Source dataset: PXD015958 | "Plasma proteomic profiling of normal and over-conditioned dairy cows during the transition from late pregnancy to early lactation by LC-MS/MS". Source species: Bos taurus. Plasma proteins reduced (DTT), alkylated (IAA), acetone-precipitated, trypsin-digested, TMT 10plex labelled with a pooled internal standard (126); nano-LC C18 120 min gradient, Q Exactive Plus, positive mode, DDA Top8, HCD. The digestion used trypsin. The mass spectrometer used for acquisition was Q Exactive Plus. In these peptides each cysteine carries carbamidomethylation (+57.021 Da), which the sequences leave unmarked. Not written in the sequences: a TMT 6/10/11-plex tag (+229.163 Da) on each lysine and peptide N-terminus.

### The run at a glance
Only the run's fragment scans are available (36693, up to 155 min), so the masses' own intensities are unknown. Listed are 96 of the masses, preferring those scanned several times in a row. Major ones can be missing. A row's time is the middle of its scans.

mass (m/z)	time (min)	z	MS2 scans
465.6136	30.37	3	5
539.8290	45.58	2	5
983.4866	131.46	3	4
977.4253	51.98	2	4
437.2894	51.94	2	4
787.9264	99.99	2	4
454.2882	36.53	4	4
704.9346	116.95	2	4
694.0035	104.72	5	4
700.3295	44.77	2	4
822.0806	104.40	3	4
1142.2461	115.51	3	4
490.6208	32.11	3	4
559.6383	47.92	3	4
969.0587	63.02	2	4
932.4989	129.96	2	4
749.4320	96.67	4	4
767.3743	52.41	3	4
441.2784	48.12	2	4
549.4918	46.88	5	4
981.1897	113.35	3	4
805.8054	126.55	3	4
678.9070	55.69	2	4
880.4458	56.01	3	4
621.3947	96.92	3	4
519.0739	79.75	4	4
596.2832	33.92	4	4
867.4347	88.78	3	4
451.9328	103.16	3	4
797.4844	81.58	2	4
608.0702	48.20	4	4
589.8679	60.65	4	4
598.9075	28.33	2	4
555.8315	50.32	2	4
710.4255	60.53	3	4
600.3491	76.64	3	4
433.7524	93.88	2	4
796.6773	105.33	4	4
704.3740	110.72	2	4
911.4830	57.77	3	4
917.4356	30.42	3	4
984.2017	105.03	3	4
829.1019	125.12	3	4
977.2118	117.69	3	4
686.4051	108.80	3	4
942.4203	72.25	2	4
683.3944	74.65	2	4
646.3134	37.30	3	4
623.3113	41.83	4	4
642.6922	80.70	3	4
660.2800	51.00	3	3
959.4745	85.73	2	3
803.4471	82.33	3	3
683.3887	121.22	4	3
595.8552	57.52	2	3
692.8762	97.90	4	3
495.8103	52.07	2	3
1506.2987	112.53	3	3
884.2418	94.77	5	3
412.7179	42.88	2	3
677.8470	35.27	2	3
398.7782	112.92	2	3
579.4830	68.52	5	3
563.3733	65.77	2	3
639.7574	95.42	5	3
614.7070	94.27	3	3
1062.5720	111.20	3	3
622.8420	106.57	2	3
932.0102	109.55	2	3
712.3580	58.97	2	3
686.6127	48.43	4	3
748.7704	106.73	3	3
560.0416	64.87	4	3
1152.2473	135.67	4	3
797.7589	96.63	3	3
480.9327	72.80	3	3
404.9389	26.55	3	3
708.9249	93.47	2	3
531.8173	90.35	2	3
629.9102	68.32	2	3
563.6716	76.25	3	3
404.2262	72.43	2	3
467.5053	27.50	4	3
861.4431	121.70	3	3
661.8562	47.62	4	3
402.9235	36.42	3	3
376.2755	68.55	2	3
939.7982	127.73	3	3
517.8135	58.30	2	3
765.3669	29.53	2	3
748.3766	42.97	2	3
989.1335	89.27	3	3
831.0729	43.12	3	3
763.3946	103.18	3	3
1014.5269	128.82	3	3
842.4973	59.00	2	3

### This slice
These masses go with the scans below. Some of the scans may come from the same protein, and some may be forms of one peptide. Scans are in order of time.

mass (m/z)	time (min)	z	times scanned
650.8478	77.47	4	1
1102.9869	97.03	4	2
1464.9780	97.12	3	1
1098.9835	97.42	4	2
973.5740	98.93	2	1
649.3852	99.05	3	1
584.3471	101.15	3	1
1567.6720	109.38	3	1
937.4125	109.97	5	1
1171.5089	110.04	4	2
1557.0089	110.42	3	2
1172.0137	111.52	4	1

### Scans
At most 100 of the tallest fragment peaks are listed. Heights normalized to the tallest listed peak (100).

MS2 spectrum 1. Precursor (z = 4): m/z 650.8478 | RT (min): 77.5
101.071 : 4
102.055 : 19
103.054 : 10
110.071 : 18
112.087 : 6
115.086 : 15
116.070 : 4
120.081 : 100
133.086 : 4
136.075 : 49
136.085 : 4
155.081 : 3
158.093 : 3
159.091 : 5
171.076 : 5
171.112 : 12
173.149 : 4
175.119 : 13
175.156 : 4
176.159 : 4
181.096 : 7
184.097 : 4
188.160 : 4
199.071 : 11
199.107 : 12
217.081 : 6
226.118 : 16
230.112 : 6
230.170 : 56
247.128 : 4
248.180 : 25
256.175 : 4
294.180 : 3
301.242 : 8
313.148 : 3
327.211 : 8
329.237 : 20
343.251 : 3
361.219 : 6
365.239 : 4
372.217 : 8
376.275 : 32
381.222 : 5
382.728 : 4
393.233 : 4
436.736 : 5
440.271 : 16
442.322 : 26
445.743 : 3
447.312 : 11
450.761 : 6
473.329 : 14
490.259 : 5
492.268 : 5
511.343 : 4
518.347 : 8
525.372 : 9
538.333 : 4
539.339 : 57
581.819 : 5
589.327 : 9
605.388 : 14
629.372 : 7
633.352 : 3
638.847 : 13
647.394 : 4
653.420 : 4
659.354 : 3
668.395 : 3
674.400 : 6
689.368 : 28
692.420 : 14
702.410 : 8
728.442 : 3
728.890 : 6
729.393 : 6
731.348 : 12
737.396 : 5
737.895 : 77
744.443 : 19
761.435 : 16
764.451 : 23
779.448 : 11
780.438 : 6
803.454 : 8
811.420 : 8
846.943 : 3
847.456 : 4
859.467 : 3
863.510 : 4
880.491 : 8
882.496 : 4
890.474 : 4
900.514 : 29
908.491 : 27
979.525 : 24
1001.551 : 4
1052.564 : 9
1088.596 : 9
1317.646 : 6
Interpreted peaks: 376.275 (y_1 +K) | 447.312 (y_2 +A) | 518.347 (y_3 +A) | 647.394 (y_4 +E) | 744.443 (y_5 +P) | 859.467 (y_6 +D) | 581.819 (y_8^2 +FR) | 638.847 (y_9^2 +N) | 689.368 (y_10^2 +T) | 737.895 (y_11^2 +P) | 492.268 (y_11^3) | 811.420 (y_12^2 +F) | 846.943 (y_13^2 +A) | 329.237 (b_1 +V) | 442.322 (b_2 +L) | 605.388 (b_3 +Y) | 692.420 (b_4 +S) | 779.448 (b_5 +S) | 908.491 (b_6 +E) | 979.525 (b_7 +A) | 629.372 (y_4-H2O) | 728.890 (y_11-H2O^2) | 729.393 (y_11-NH3^2) | 674.400 (b_4-H2O) | 761.435 (b_5-H2O) | 890.474 (b_6-H2O) | 301.242 (a_1) | 880.491 (a_6) | 171.112 (internal PT-CO) | 181.096 (internal PT-H2O) | 199.071 (internal SE-H2O) | 199.107 (internal PT) | 217.081 (internal SE) | 313.148 (internal PTN) | 731.348 (internal PTNFRD) | 102.055 (E immonium) | 112.087 (R-NH3 immonium) | 120.081 (F immonium) | 136.075 (Y immonium) | 230.170 (tag ion)
First choice: VLYSSEAFPTNFRDPEAAK (confidence 0.99)
From: Serpin A3-4 (SERPINA3-4, A2I7N0) (or a close relative)

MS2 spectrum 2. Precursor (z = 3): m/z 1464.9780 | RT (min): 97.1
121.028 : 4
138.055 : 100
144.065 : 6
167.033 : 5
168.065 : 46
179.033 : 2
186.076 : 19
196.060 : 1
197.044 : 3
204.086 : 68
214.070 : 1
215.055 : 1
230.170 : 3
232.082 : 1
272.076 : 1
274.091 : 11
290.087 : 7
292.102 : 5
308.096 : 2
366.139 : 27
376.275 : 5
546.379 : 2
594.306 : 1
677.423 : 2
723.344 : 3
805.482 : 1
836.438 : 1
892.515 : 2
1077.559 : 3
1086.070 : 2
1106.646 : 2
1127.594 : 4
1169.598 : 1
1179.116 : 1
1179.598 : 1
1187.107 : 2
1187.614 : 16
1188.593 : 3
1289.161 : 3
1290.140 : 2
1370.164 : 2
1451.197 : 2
Interpreted peaks: 376.275 (y_1 +K) | 546.379 (y_3 +GI) | 677.423 (y_4 +M) | 805.482 (y_5 +Q) | 892.515 (y_6 +S) | 1106.646 (y_8 +TL) | 594.306 (b_3 +SNY) | 723.344 (b_4 +E) | 836.438 (b_5 +L) | 138.055 (ox HexNAc fragment) | 144.065 (ox HexNAc fragment) | 168.065 (ox HexNAc-2H2O) | 186.076 (ox HexNAc-H2O) | 204.086 (ox HexNAc) | 274.091 (ox NeuAc-H2O) | 290.087 (ox NeuGc-H2O) | 292.102 (ox NeuAc) | 308.096 (ox NeuGc) | 366.139 (ox HexHexNAc) | 1086.070 (Y0^2) | 1187.614 (Y1^2) | 1289.161 (Y2^2) | 1451.197 (Y4^2) | 230.170 (tag ion)
First choice: SNYELN[Glycan:HexNAc4Hex5NeuAc1NeuGc1]DTLSQMGIK picked at isotope +1 (confidence 0.90)
From: Serpin A3-4 (SERPINA3-4, A2I7N0) (or a close relative)

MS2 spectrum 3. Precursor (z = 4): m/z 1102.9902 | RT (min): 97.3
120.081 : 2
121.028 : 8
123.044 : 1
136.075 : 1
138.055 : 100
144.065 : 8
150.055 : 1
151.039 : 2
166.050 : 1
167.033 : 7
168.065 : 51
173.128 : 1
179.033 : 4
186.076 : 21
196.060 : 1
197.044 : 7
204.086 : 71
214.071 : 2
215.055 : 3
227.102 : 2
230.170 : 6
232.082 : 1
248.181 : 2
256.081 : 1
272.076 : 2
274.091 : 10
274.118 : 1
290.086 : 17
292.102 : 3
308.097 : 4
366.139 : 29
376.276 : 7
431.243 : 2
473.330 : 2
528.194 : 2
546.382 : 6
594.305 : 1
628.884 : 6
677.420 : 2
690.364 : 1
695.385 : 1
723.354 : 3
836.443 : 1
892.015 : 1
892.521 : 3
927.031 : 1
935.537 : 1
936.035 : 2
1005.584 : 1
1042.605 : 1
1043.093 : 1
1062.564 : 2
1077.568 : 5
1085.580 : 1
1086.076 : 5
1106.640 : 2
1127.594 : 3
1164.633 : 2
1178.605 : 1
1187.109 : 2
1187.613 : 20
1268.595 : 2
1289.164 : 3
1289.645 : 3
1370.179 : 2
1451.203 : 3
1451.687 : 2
Interpreted peaks: 376.276 (y_1 +K) | 546.382 (y_3 +GI) | 677.420 (y_4 +M) | 892.521 (y_6 +SQ) | 1005.584 (y_7 +L) | 1106.640 (y_8 +T) | 431.243 (b_2 +SN) | 594.305 (b_3 +Y) | 723.354 (b_4 +E) | 836.443 (b_5 +L) | 138.055 (ox HexNAc fragment) | 144.065 (ox HexNAc fragment) | 168.065 (ox HexNAc-2H2O) | 186.076 (ox HexNAc-H2O) | 204.086 (ox HexNAc) | 274.091 (ox NeuAc-H2O) | 292.102 (ox NeuAc) | 366.139 (ox HexHexNAc) | 528.194 (ox Hex2HexNAc) | 1086.076 (Y0^2) | 1187.613 (Y1^2) | 1289.164 (Y2^2) | 1370.179 (Y3^2) | 1451.203 (Y4^2) | 136.075 (Y immonium) | 230.170 (tag ion)
First choice: SNYELNDTLSQMGIK plus an N-glycan near 2238 Da; its composition is open (confidence 0.90)
From: Serpin A3-4 (SERPINA3-4, A2I7N0) (or a close relative)

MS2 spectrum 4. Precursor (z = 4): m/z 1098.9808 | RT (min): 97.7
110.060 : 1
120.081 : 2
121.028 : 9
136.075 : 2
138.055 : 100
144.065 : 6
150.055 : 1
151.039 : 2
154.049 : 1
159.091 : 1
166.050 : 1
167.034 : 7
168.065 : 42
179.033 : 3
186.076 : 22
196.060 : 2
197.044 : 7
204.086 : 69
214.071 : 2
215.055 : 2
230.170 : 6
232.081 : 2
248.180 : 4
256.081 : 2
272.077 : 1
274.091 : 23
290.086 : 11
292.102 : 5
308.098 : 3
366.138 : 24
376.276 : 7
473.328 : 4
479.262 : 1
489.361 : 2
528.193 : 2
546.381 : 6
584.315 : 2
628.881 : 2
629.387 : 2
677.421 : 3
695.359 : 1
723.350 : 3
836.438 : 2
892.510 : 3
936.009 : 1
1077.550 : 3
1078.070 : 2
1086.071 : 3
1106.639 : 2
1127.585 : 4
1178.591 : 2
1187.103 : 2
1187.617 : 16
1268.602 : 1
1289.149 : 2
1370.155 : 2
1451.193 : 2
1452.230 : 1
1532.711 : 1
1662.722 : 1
Interpreted peaks: 376.276 (y_1 +K) | 489.361 (y_2 +I) | 546.381 (y_3 +G) | 677.421 (y_4 +M) | 892.510 (y_6 +SQ) | 1106.639 (y_8 +TL) | 723.350 (b_4) | 836.438 (b_5 +L) | 695.359 (a_4) | 138.055 (ox HexNAc fragment) | 144.065 (ox HexNAc fragment) | 168.065 (ox HexNAc-2H2O) | 186.076 (ox HexNAc-H2O) | 204.086 (ox HexNAc) | 274.091 (ox NeuAc-H2O) | 290.086 (ox NeuGc-H2O) | 292.102 (ox NeuAc) | 308.098 (ox NeuGc) | 366.138 (ox HexHexNAc) | 528.193 (ox Hex2HexNAc) | 1086.071 (Y0^2) | 1187.617 (Y1^2) | 1289.149 (Y2^2) | 1451.193 (Y4^2) | 136.075 (Y immonium) | 230.170 (tag ion)
First choice: SNYELN[Glycan:HexNAc4Hex5NeuAc1NeuGc1]DTLSQMGIK picked at isotope +1 (confidence 0.90)
From: Serpin A3-4 (SERPINA3-4, A2I7N0) (or a close relative)

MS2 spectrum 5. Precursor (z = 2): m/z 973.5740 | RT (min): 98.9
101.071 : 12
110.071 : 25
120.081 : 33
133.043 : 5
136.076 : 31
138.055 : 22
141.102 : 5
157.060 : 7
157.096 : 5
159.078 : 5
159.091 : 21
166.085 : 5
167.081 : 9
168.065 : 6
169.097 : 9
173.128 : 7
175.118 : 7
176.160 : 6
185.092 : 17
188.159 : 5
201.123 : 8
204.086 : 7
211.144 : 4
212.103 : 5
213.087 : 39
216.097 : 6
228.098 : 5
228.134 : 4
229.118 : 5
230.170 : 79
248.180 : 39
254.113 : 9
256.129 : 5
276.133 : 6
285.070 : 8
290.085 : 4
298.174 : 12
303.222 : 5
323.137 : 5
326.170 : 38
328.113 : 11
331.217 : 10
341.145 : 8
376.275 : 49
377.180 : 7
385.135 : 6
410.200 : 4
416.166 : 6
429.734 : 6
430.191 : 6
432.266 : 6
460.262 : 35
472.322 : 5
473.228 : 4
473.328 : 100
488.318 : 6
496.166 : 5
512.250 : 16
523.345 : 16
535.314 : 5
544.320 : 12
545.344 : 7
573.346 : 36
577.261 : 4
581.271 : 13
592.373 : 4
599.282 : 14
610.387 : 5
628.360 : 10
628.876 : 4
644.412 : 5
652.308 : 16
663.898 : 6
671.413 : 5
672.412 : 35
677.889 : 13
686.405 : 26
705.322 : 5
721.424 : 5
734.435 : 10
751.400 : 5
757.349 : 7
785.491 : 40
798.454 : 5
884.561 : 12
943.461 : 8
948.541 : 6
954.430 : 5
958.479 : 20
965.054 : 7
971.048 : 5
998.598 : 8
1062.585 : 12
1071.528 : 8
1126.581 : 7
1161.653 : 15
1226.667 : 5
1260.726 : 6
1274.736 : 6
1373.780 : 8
Interpreted peaks: 376.275 (y_1 +K) | 523.345 (y_2 +F) | 686.405 (y_3 +Y) | 948.541 (y_5 +YV) | 1062.585 (y_6 +N) | 1274.736 (y_8 +LV) | 1373.780 (y_9 +V) | 331.217 (b_1 +T) | 460.262 (b_2 +E) | 573.346 (b_3 +L) | 672.412 (b_4 +V) | 785.491 (b_5 +L) | 884.561 (b_6 +V) | 998.598 (b_7 +N) | 1161.653 (b_8 +Y) | 1260.726 (b_9 +V) | 303.222 (a_1) | 432.266 (a_2) | 545.344 (a_3) | 644.412 (a_4) | 965.054 (precursor-NH3^2) | 377.180 (internal VNY) | 120.081 (F immonium) | 136.076 (Y immonium) | 230.170 (tag ion)
First choice: TELVLVNYVYFK (confidence 0.99)
From: Serpin A3-4 (SERPINA3-4, A2I7N0) (or a close relative)

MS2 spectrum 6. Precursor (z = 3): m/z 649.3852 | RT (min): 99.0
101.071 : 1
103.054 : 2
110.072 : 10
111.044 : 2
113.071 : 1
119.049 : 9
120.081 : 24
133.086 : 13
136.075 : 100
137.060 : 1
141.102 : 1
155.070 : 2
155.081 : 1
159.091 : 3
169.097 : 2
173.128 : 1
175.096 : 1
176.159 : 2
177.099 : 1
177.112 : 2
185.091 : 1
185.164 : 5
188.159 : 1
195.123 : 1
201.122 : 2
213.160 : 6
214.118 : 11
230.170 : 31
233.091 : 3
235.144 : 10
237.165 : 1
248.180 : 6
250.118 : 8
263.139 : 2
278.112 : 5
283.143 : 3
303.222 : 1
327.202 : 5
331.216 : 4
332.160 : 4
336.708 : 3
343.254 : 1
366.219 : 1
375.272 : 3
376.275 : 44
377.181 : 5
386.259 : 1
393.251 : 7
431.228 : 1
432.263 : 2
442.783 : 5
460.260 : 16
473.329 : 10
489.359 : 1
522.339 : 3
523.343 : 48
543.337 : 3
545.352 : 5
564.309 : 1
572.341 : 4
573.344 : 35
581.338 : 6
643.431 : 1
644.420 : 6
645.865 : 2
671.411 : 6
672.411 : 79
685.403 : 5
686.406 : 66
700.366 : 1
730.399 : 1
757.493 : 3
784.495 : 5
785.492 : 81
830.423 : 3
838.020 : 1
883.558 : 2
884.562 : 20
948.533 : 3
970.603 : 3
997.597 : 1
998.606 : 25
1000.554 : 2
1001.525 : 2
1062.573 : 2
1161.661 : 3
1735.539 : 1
The same neutral mass as scan 5, in a different charge state and at about the same time. Recurring here: that scan's b_6, b_7, b_8, y_1, y_2, y_3, y_5 and y_6.
Interpreted peaks: 376.275 (y_1 +K) | 523.343 (y_2 +F) | 686.406 (y_3 +Y) | 948.533 (y_5 +YV) | 1062.573 (y_6 +N) | 331.216 (b_1 +T) | 460.260 (b_2 +E) | 573.344 (b_3 +L) | 672.411 (b_4 +V) | 785.492 (b_5 +L) | 884.562 (b_6 +V) | 998.606 (b_7 +N) | 1161.661 (b_8 +Y) | 303.222 (a_1) | 432.263 (a_2) | 545.352 (a_3) | 644.420 (a_4) | 185.164 (internal LV-CO) | 213.160 (internal LV) | 214.118 (internal VN) | 235.144 (internal YV-CO) | 250.118 (internal NY-CO) | 263.139 (internal YV) | 278.112 (internal NY) | 327.202 (internal LVN) | 377.181 (internal VNY) | 120.081 (F immonium) | 136.075 (Y immonium) | 230.170 (tag ion)
First choice: TELVLVNYVYFK (confidence 0.99)
From: Serpin A3-4 (SERPINA3-4, A2I7N0) (or a close relative)

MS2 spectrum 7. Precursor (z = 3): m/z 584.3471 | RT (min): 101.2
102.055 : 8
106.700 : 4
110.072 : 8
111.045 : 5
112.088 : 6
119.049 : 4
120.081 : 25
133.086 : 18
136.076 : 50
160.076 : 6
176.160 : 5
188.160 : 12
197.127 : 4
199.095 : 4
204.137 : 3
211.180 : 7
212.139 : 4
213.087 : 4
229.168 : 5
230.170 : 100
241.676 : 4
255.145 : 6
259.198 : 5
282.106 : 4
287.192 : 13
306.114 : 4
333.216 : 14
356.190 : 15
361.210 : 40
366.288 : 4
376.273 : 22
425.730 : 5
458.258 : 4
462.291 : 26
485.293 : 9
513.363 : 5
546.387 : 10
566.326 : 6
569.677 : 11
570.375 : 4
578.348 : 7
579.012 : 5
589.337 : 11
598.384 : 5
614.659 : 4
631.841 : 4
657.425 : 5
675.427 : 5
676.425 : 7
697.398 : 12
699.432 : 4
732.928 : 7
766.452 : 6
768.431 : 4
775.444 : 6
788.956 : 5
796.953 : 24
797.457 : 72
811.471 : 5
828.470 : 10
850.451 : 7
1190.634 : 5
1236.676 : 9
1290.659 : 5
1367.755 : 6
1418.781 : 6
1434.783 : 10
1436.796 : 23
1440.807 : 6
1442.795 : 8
Interpreted peaks: 376.273 (y_1 +K) | 546.387 (y_3 +GL) | 697.398 (y_4 +E[Cation:Na]) | 462.291 (y_6^2 +IL) | 732.928 (y_11^2) | 287.192 (b_1 +G) | 485.293 (b_3 +PT) | 598.384 (b_4 +L) | 699.432 (b_5 +T) | 828.470 (b_6 +E) | 259.198 (a_1) | 578.348 (precursor-H2O^3) | 102.055 (E immonium) | 230.170 (tag ion)
First choice: GPTLTEILEGLK with a sodium ion in place of a proton (+21.982 Da) (unlocalised) (confidence 0.90)
From: Serpin A3-4 (SERPINA3-4, A2I7N0) (or a close relative)

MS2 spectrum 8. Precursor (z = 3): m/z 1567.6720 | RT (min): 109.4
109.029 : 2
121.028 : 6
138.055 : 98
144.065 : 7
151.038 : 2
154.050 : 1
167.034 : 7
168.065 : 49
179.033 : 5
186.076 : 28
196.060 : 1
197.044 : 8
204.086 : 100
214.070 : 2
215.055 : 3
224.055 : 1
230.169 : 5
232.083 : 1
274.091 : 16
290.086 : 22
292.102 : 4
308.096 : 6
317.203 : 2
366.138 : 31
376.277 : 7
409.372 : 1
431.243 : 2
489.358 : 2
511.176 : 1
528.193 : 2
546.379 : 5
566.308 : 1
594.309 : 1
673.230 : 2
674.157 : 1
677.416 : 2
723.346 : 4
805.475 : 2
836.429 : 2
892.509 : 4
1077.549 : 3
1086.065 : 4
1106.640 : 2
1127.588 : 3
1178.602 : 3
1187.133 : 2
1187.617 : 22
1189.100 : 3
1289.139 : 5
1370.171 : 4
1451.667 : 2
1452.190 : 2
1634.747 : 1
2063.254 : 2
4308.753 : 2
Interpreted peaks: 376.277 (y_1 +K) | 489.358 (y_2 +I) | 546.379 (y_3 +G) | 677.416 (y_4 +M) | 805.475 (y_5 +Q) | 892.509 (y_6 +S) | 1106.640 (y_8 +TL) | 317.203 (b_1 +S) | 431.243 (b_2 +N) | 594.309 (b_3 +Y) | 723.346 (b_4 +E) | 836.429 (b_5 +L) | 566.308 (a_3) | 138.055 (ox HexNAc fragment) | 144.065 (ox HexNAc fragment) | 168.065 (ox HexNAc-2H2O) | 186.076 (ox HexNAc-H2O) | 204.086 (ox HexNAc) | 274.091 (ox NeuAc-H2O) | 290.086 (ox NeuGc-H2O) | 292.102 (ox NeuAc) | 308.096 (ox NeuGc) | 366.138 (ox HexHexNAc) | 528.193 (ox Hex2HexNAc) | 1086.065 (Y0^2) | 1187.617 (Y1^2) | 1289.139 (Y2^2) | 1370.171 (Y3^2) | 230.169 (tag ion)
First choice: SNYELN[Glycan:HexNAc4Hex5NeuAc1NeuGc2]DTLSQMGIK picked at isotope +2 (confidence 0.90)
From: Serpin A3-4 (SERPINA3-4, A2I7N0) (or a close relative)

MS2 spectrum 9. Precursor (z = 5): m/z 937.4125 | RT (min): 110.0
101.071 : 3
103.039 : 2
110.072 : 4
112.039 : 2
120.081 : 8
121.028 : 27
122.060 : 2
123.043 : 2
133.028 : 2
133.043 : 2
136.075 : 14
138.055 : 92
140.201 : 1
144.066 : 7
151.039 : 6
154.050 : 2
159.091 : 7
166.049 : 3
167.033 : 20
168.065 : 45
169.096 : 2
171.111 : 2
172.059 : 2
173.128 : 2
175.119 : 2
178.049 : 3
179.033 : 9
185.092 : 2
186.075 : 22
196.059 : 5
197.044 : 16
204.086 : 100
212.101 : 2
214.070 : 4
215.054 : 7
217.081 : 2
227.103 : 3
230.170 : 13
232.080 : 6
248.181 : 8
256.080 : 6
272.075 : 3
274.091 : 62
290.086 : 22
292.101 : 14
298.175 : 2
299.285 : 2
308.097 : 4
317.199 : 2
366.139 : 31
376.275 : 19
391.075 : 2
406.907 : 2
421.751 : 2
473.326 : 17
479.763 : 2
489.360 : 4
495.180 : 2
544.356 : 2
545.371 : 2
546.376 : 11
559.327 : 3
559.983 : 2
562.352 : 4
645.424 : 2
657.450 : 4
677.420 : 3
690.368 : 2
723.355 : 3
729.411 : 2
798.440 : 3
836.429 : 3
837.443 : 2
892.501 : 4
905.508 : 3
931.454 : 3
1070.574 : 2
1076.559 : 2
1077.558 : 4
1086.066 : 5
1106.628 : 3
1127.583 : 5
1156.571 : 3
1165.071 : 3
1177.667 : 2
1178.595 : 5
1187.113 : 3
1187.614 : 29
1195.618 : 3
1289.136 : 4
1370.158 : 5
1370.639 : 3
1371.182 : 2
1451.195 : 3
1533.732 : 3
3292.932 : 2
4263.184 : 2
Interpreted peaks: 376.275 (y_1 +K) | 489.360 (y_2 +I) | 546.376 (y_3 +G) | 677.420 (y_4 +M) | 892.501 (y_6 +SQ) | 1106.628 (y_8 +TL) | 317.199 (b_1 +S) | 723.355 (b_4 +NYE) | 836.429 (b_5 +L) | 138.055 (ox HexNAc fragment) | 144.066 (ox HexNAc fragment) | 168.065 (ox HexNAc-2H2O) | 186.075 (ox HexNAc-H2O) | 204.086 (ox HexNAc) | 274.091 (ox NeuAc-H2O) | 290.086 (ox NeuGc-H2O) | 292.101 (ox NeuAc) | 308.097 (ox NeuGc) | 366.139 (ox HexHexNAc) | 1086.066 (Y0^2) | 1187.614 (Y1^2) | 1289.136 (Y2^2) | 1370.158 (Y3^2) | 1451.195 (Y4^2) | 171.111 (internal GI) | 217.081 (internal DT) | 101.071 (Q immonium) | 136.075 (Y immonium) | 230.170 (tag ion)
First choice: SNYELN[Glycan:HexNAc4Hex5NeuAc2NeuGc1]DTLSQMGIK (confidence 0.90)
From: Serpin A3-4 (SERPINA3-4, A2I7N0) (or a close relative)

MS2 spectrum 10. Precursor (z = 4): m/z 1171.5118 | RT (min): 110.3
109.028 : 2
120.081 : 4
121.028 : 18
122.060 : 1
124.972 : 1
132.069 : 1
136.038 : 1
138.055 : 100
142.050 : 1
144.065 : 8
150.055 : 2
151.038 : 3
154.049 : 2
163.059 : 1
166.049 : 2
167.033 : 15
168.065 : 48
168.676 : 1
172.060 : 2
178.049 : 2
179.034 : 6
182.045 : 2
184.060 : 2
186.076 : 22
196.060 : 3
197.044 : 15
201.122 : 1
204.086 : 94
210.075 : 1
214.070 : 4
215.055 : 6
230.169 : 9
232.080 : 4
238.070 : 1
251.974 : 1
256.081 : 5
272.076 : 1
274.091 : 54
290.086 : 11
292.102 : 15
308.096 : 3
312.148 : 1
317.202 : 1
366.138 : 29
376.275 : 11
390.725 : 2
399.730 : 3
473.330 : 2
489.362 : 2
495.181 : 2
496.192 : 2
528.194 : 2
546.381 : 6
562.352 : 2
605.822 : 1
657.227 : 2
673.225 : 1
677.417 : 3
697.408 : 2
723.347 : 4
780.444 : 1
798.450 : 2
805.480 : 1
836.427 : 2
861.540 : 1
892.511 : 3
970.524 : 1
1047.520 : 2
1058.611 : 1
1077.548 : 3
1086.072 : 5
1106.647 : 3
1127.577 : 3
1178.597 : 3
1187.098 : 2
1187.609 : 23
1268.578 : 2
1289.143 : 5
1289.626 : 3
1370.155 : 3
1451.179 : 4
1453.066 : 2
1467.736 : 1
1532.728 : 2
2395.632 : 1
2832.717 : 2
Interpreted peaks: 376.275 (y_1 +K) | 489.362 (y_2 +I) | 546.381 (y_3 +G) | 677.417 (y_4 +M) | 805.480 (y_5 +Q) | 892.511 (y_6 +S) | 1106.647 (y_8 +TL) | 317.202 (b_1 +S) | 723.347 (b_4 +NYE) | 836.427 (b_5 +L) | 138.055 (ox HexNAc fragment) | 144.065 (ox HexNAc fragment) | 168.065 (ox HexNAc-2H2O) | 186.076 (ox HexNAc-H2O) | 204.086 (ox HexNAc) | 274.091 (ox NeuAc-H2O) | 290.086 (ox NeuGc-H2O) | 292.102 (ox NeuAc) | 308.096 (ox NeuGc) | 366.138 (ox HexHexNAc) | 528.194 (ox Hex2HexNAc) | 657.227 (ox HexHexNAcNeuAc) | 1086.072 (Y0^2) | 1187.609 (Y1^2) | 1289.143 (Y2^2) | 201.122 (internal LS) | 230.169 (tag ion)
First choice: SNYELN[Glycan:HexNAc4Hex5NeuAc2NeuGc1]DTLSQMGIK (confidence 0.90)
From: Serpin A3-4 (SERPINA3-4, A2I7N0) (or a close relative)

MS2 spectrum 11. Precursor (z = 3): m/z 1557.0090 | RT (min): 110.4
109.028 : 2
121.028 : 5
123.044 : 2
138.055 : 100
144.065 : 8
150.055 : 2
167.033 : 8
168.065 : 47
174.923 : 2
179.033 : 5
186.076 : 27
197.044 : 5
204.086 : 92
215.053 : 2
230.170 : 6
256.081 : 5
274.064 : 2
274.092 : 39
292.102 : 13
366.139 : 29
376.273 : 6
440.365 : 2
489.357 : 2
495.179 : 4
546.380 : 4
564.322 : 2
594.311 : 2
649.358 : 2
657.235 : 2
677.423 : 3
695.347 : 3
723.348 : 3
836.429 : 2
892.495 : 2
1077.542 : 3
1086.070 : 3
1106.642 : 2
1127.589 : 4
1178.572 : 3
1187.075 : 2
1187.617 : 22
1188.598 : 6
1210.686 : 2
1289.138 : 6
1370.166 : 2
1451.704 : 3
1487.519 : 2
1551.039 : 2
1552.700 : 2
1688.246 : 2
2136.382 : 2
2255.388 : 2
Interpreted peaks: 376.273 (y_1 +K) | 489.357 (y_2 +I) | 546.380 (y_3 +G) | 677.423 (y_4 +M) | 1106.642 (y_8) | 594.311 (b_3 +SNY) | 723.348 (b_4 +E) | 836.429 (b_5 +L) | 138.055 (ox HexNAc fragment) | 144.065 (ox HexNAc fragment) | 168.065 (ox HexNAc-2H2O) | 186.076 (ox HexNAc-H2O) | 204.086 (ox HexNAc) | 274.092 (ox NeuAc-H2O) | 292.102 (ox NeuAc) | 366.139 (ox HexHexNAc) | 657.235 (ox HexHexNAcNeuAc) | 1086.070 (Y0^2) | 1187.617 (Y1^2) | 1289.138 (Y2^2) | 1370.166 (Y3^2) | 230.170 (tag ion)
First choice: SNYELN[Glycan:HexNAc4Hex5NeuAc3]DTLSQMGIK picked at isotope +2 (confidence 0.90)
From: Serpin A3-4 (SERPINA3-4, A2I7N0) (or a close relative)

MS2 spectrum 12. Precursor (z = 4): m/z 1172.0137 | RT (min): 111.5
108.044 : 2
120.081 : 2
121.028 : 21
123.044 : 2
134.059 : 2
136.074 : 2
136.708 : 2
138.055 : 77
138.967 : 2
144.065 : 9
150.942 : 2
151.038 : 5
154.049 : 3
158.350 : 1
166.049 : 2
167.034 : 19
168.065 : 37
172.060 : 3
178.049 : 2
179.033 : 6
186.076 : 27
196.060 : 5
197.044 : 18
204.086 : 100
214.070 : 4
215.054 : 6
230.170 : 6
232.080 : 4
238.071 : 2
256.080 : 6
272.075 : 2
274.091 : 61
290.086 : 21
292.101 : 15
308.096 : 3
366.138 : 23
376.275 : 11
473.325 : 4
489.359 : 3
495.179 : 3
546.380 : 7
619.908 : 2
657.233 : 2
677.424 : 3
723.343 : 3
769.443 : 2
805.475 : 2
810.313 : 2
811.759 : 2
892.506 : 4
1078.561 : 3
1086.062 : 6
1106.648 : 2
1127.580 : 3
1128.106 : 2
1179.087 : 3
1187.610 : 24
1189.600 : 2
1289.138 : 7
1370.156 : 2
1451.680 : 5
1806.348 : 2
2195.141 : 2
Interpreted peaks: 376.275 (y_1 +K) | 489.359 (y_2 +I) | 546.380 (y_3 +G) | 677.424 (y_4 +M) | 805.475 (y_5 +Q) | 892.506 (y_6 +S) | 1106.648 (y_8 +TL) | 723.343 (b_4) | 138.055 (ox HexNAc fragment) | 144.065 (ox HexNAc fragment) | 168.065 (ox HexNAc-2H2O) | 186.076 (ox HexNAc-H2O) | 204.086 (ox HexNAc) | 274.091 (ox NeuAc-H2O) | 290.086 (ox NeuGc-H2O) | 292.101 (ox NeuAc) | 308.096 (ox NeuGc) | 366.138 (ox HexHexNAc) | 657.233 (ox HexHexNAcNeuAc) | 1086.062 (Y0^2) | 1187.610 (Y1^2) | 1289.138 (Y2^2) | 1370.156 (Y3^2) | 136.074 (Y immonium) | 230.170 (tag ion)
First choice: SNYELN[Glycan:HexNAc4Hex5NeuAc2NeuGc1]DTLSQMGIK picked at isotope +2 (confidence 0.90)
From: Serpin A3-4 (SERPINA3-4, A2I7N0) (or a close relative)

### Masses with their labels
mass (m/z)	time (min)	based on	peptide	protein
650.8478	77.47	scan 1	VLYSSEAFPTNFRDPEAAK	SERPINA3-4 (or a close relative)
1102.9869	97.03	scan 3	SNYELNDTLSQMGIK plus an N-glycan near 2238 Da; its composition is open	SERPINA3-4 (or a close relative)
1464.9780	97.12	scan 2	SNYELN[Glycan:HexNAc4Hex5NeuAc1NeuGc1]DTLSQMGIK picked at isotope +1	SERPINA3-4 (or a close relative)
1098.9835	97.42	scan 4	SNYELN[Glycan:HexNAc4Hex5NeuAc1NeuGc1]DTLSQMGIK picked at isotope +1	SERPINA3-4 (or a close relative)
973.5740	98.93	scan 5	TELVLVNYVYFK	SERPINA3-4 (or a close relative)
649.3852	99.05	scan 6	TELVLVNYVYFK	SERPINA3-4 (or a close relative)
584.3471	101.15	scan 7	GPTLTEILEGLK plus a sodium ion in place of a proton (+21.982 Da), site not determined	SERPINA3-4 (or a close relative)
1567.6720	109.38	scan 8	SNYELN[Glycan:HexNAc4Hex5NeuAc1NeuGc2]DTLSQMGIK picked at isotope +2	SERPINA3-4 (or a close relative)
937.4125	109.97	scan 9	SNYELN[Glycan:HexNAc4Hex5NeuAc2NeuGc1]DTLSQMGIK	SERPINA3-4 (or a close relative)
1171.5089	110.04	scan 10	SNYELN[Glycan:HexNAc4Hex5NeuAc2NeuGc1]DTLSQMGIK	SERPINA3-4 (or a close relative)
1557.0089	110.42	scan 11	SNYELN[Glycan:HexNAc4Hex5NeuAc3]DTLSQMGIK picked at isotope +2	SERPINA3-4 (or a close relative)
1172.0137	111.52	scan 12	SNYELN[Glycan:HexNAc4Hex5NeuAc2NeuGc1]DTLSQMGIK picked at isotope +2	SERPINA3-4 (or a close relative)

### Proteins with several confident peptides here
- Scans 1, 2, 3, 4, 5, 6, 7, 8, 9, 10, 11 and 12: 4 peptides of Serpin A3-4 (SERPINA3-4, A2I7N0). These scans cover residues 87-98, 153-171, 197-208 and 313-327 of its 411 residues. Each could also come from a close relative.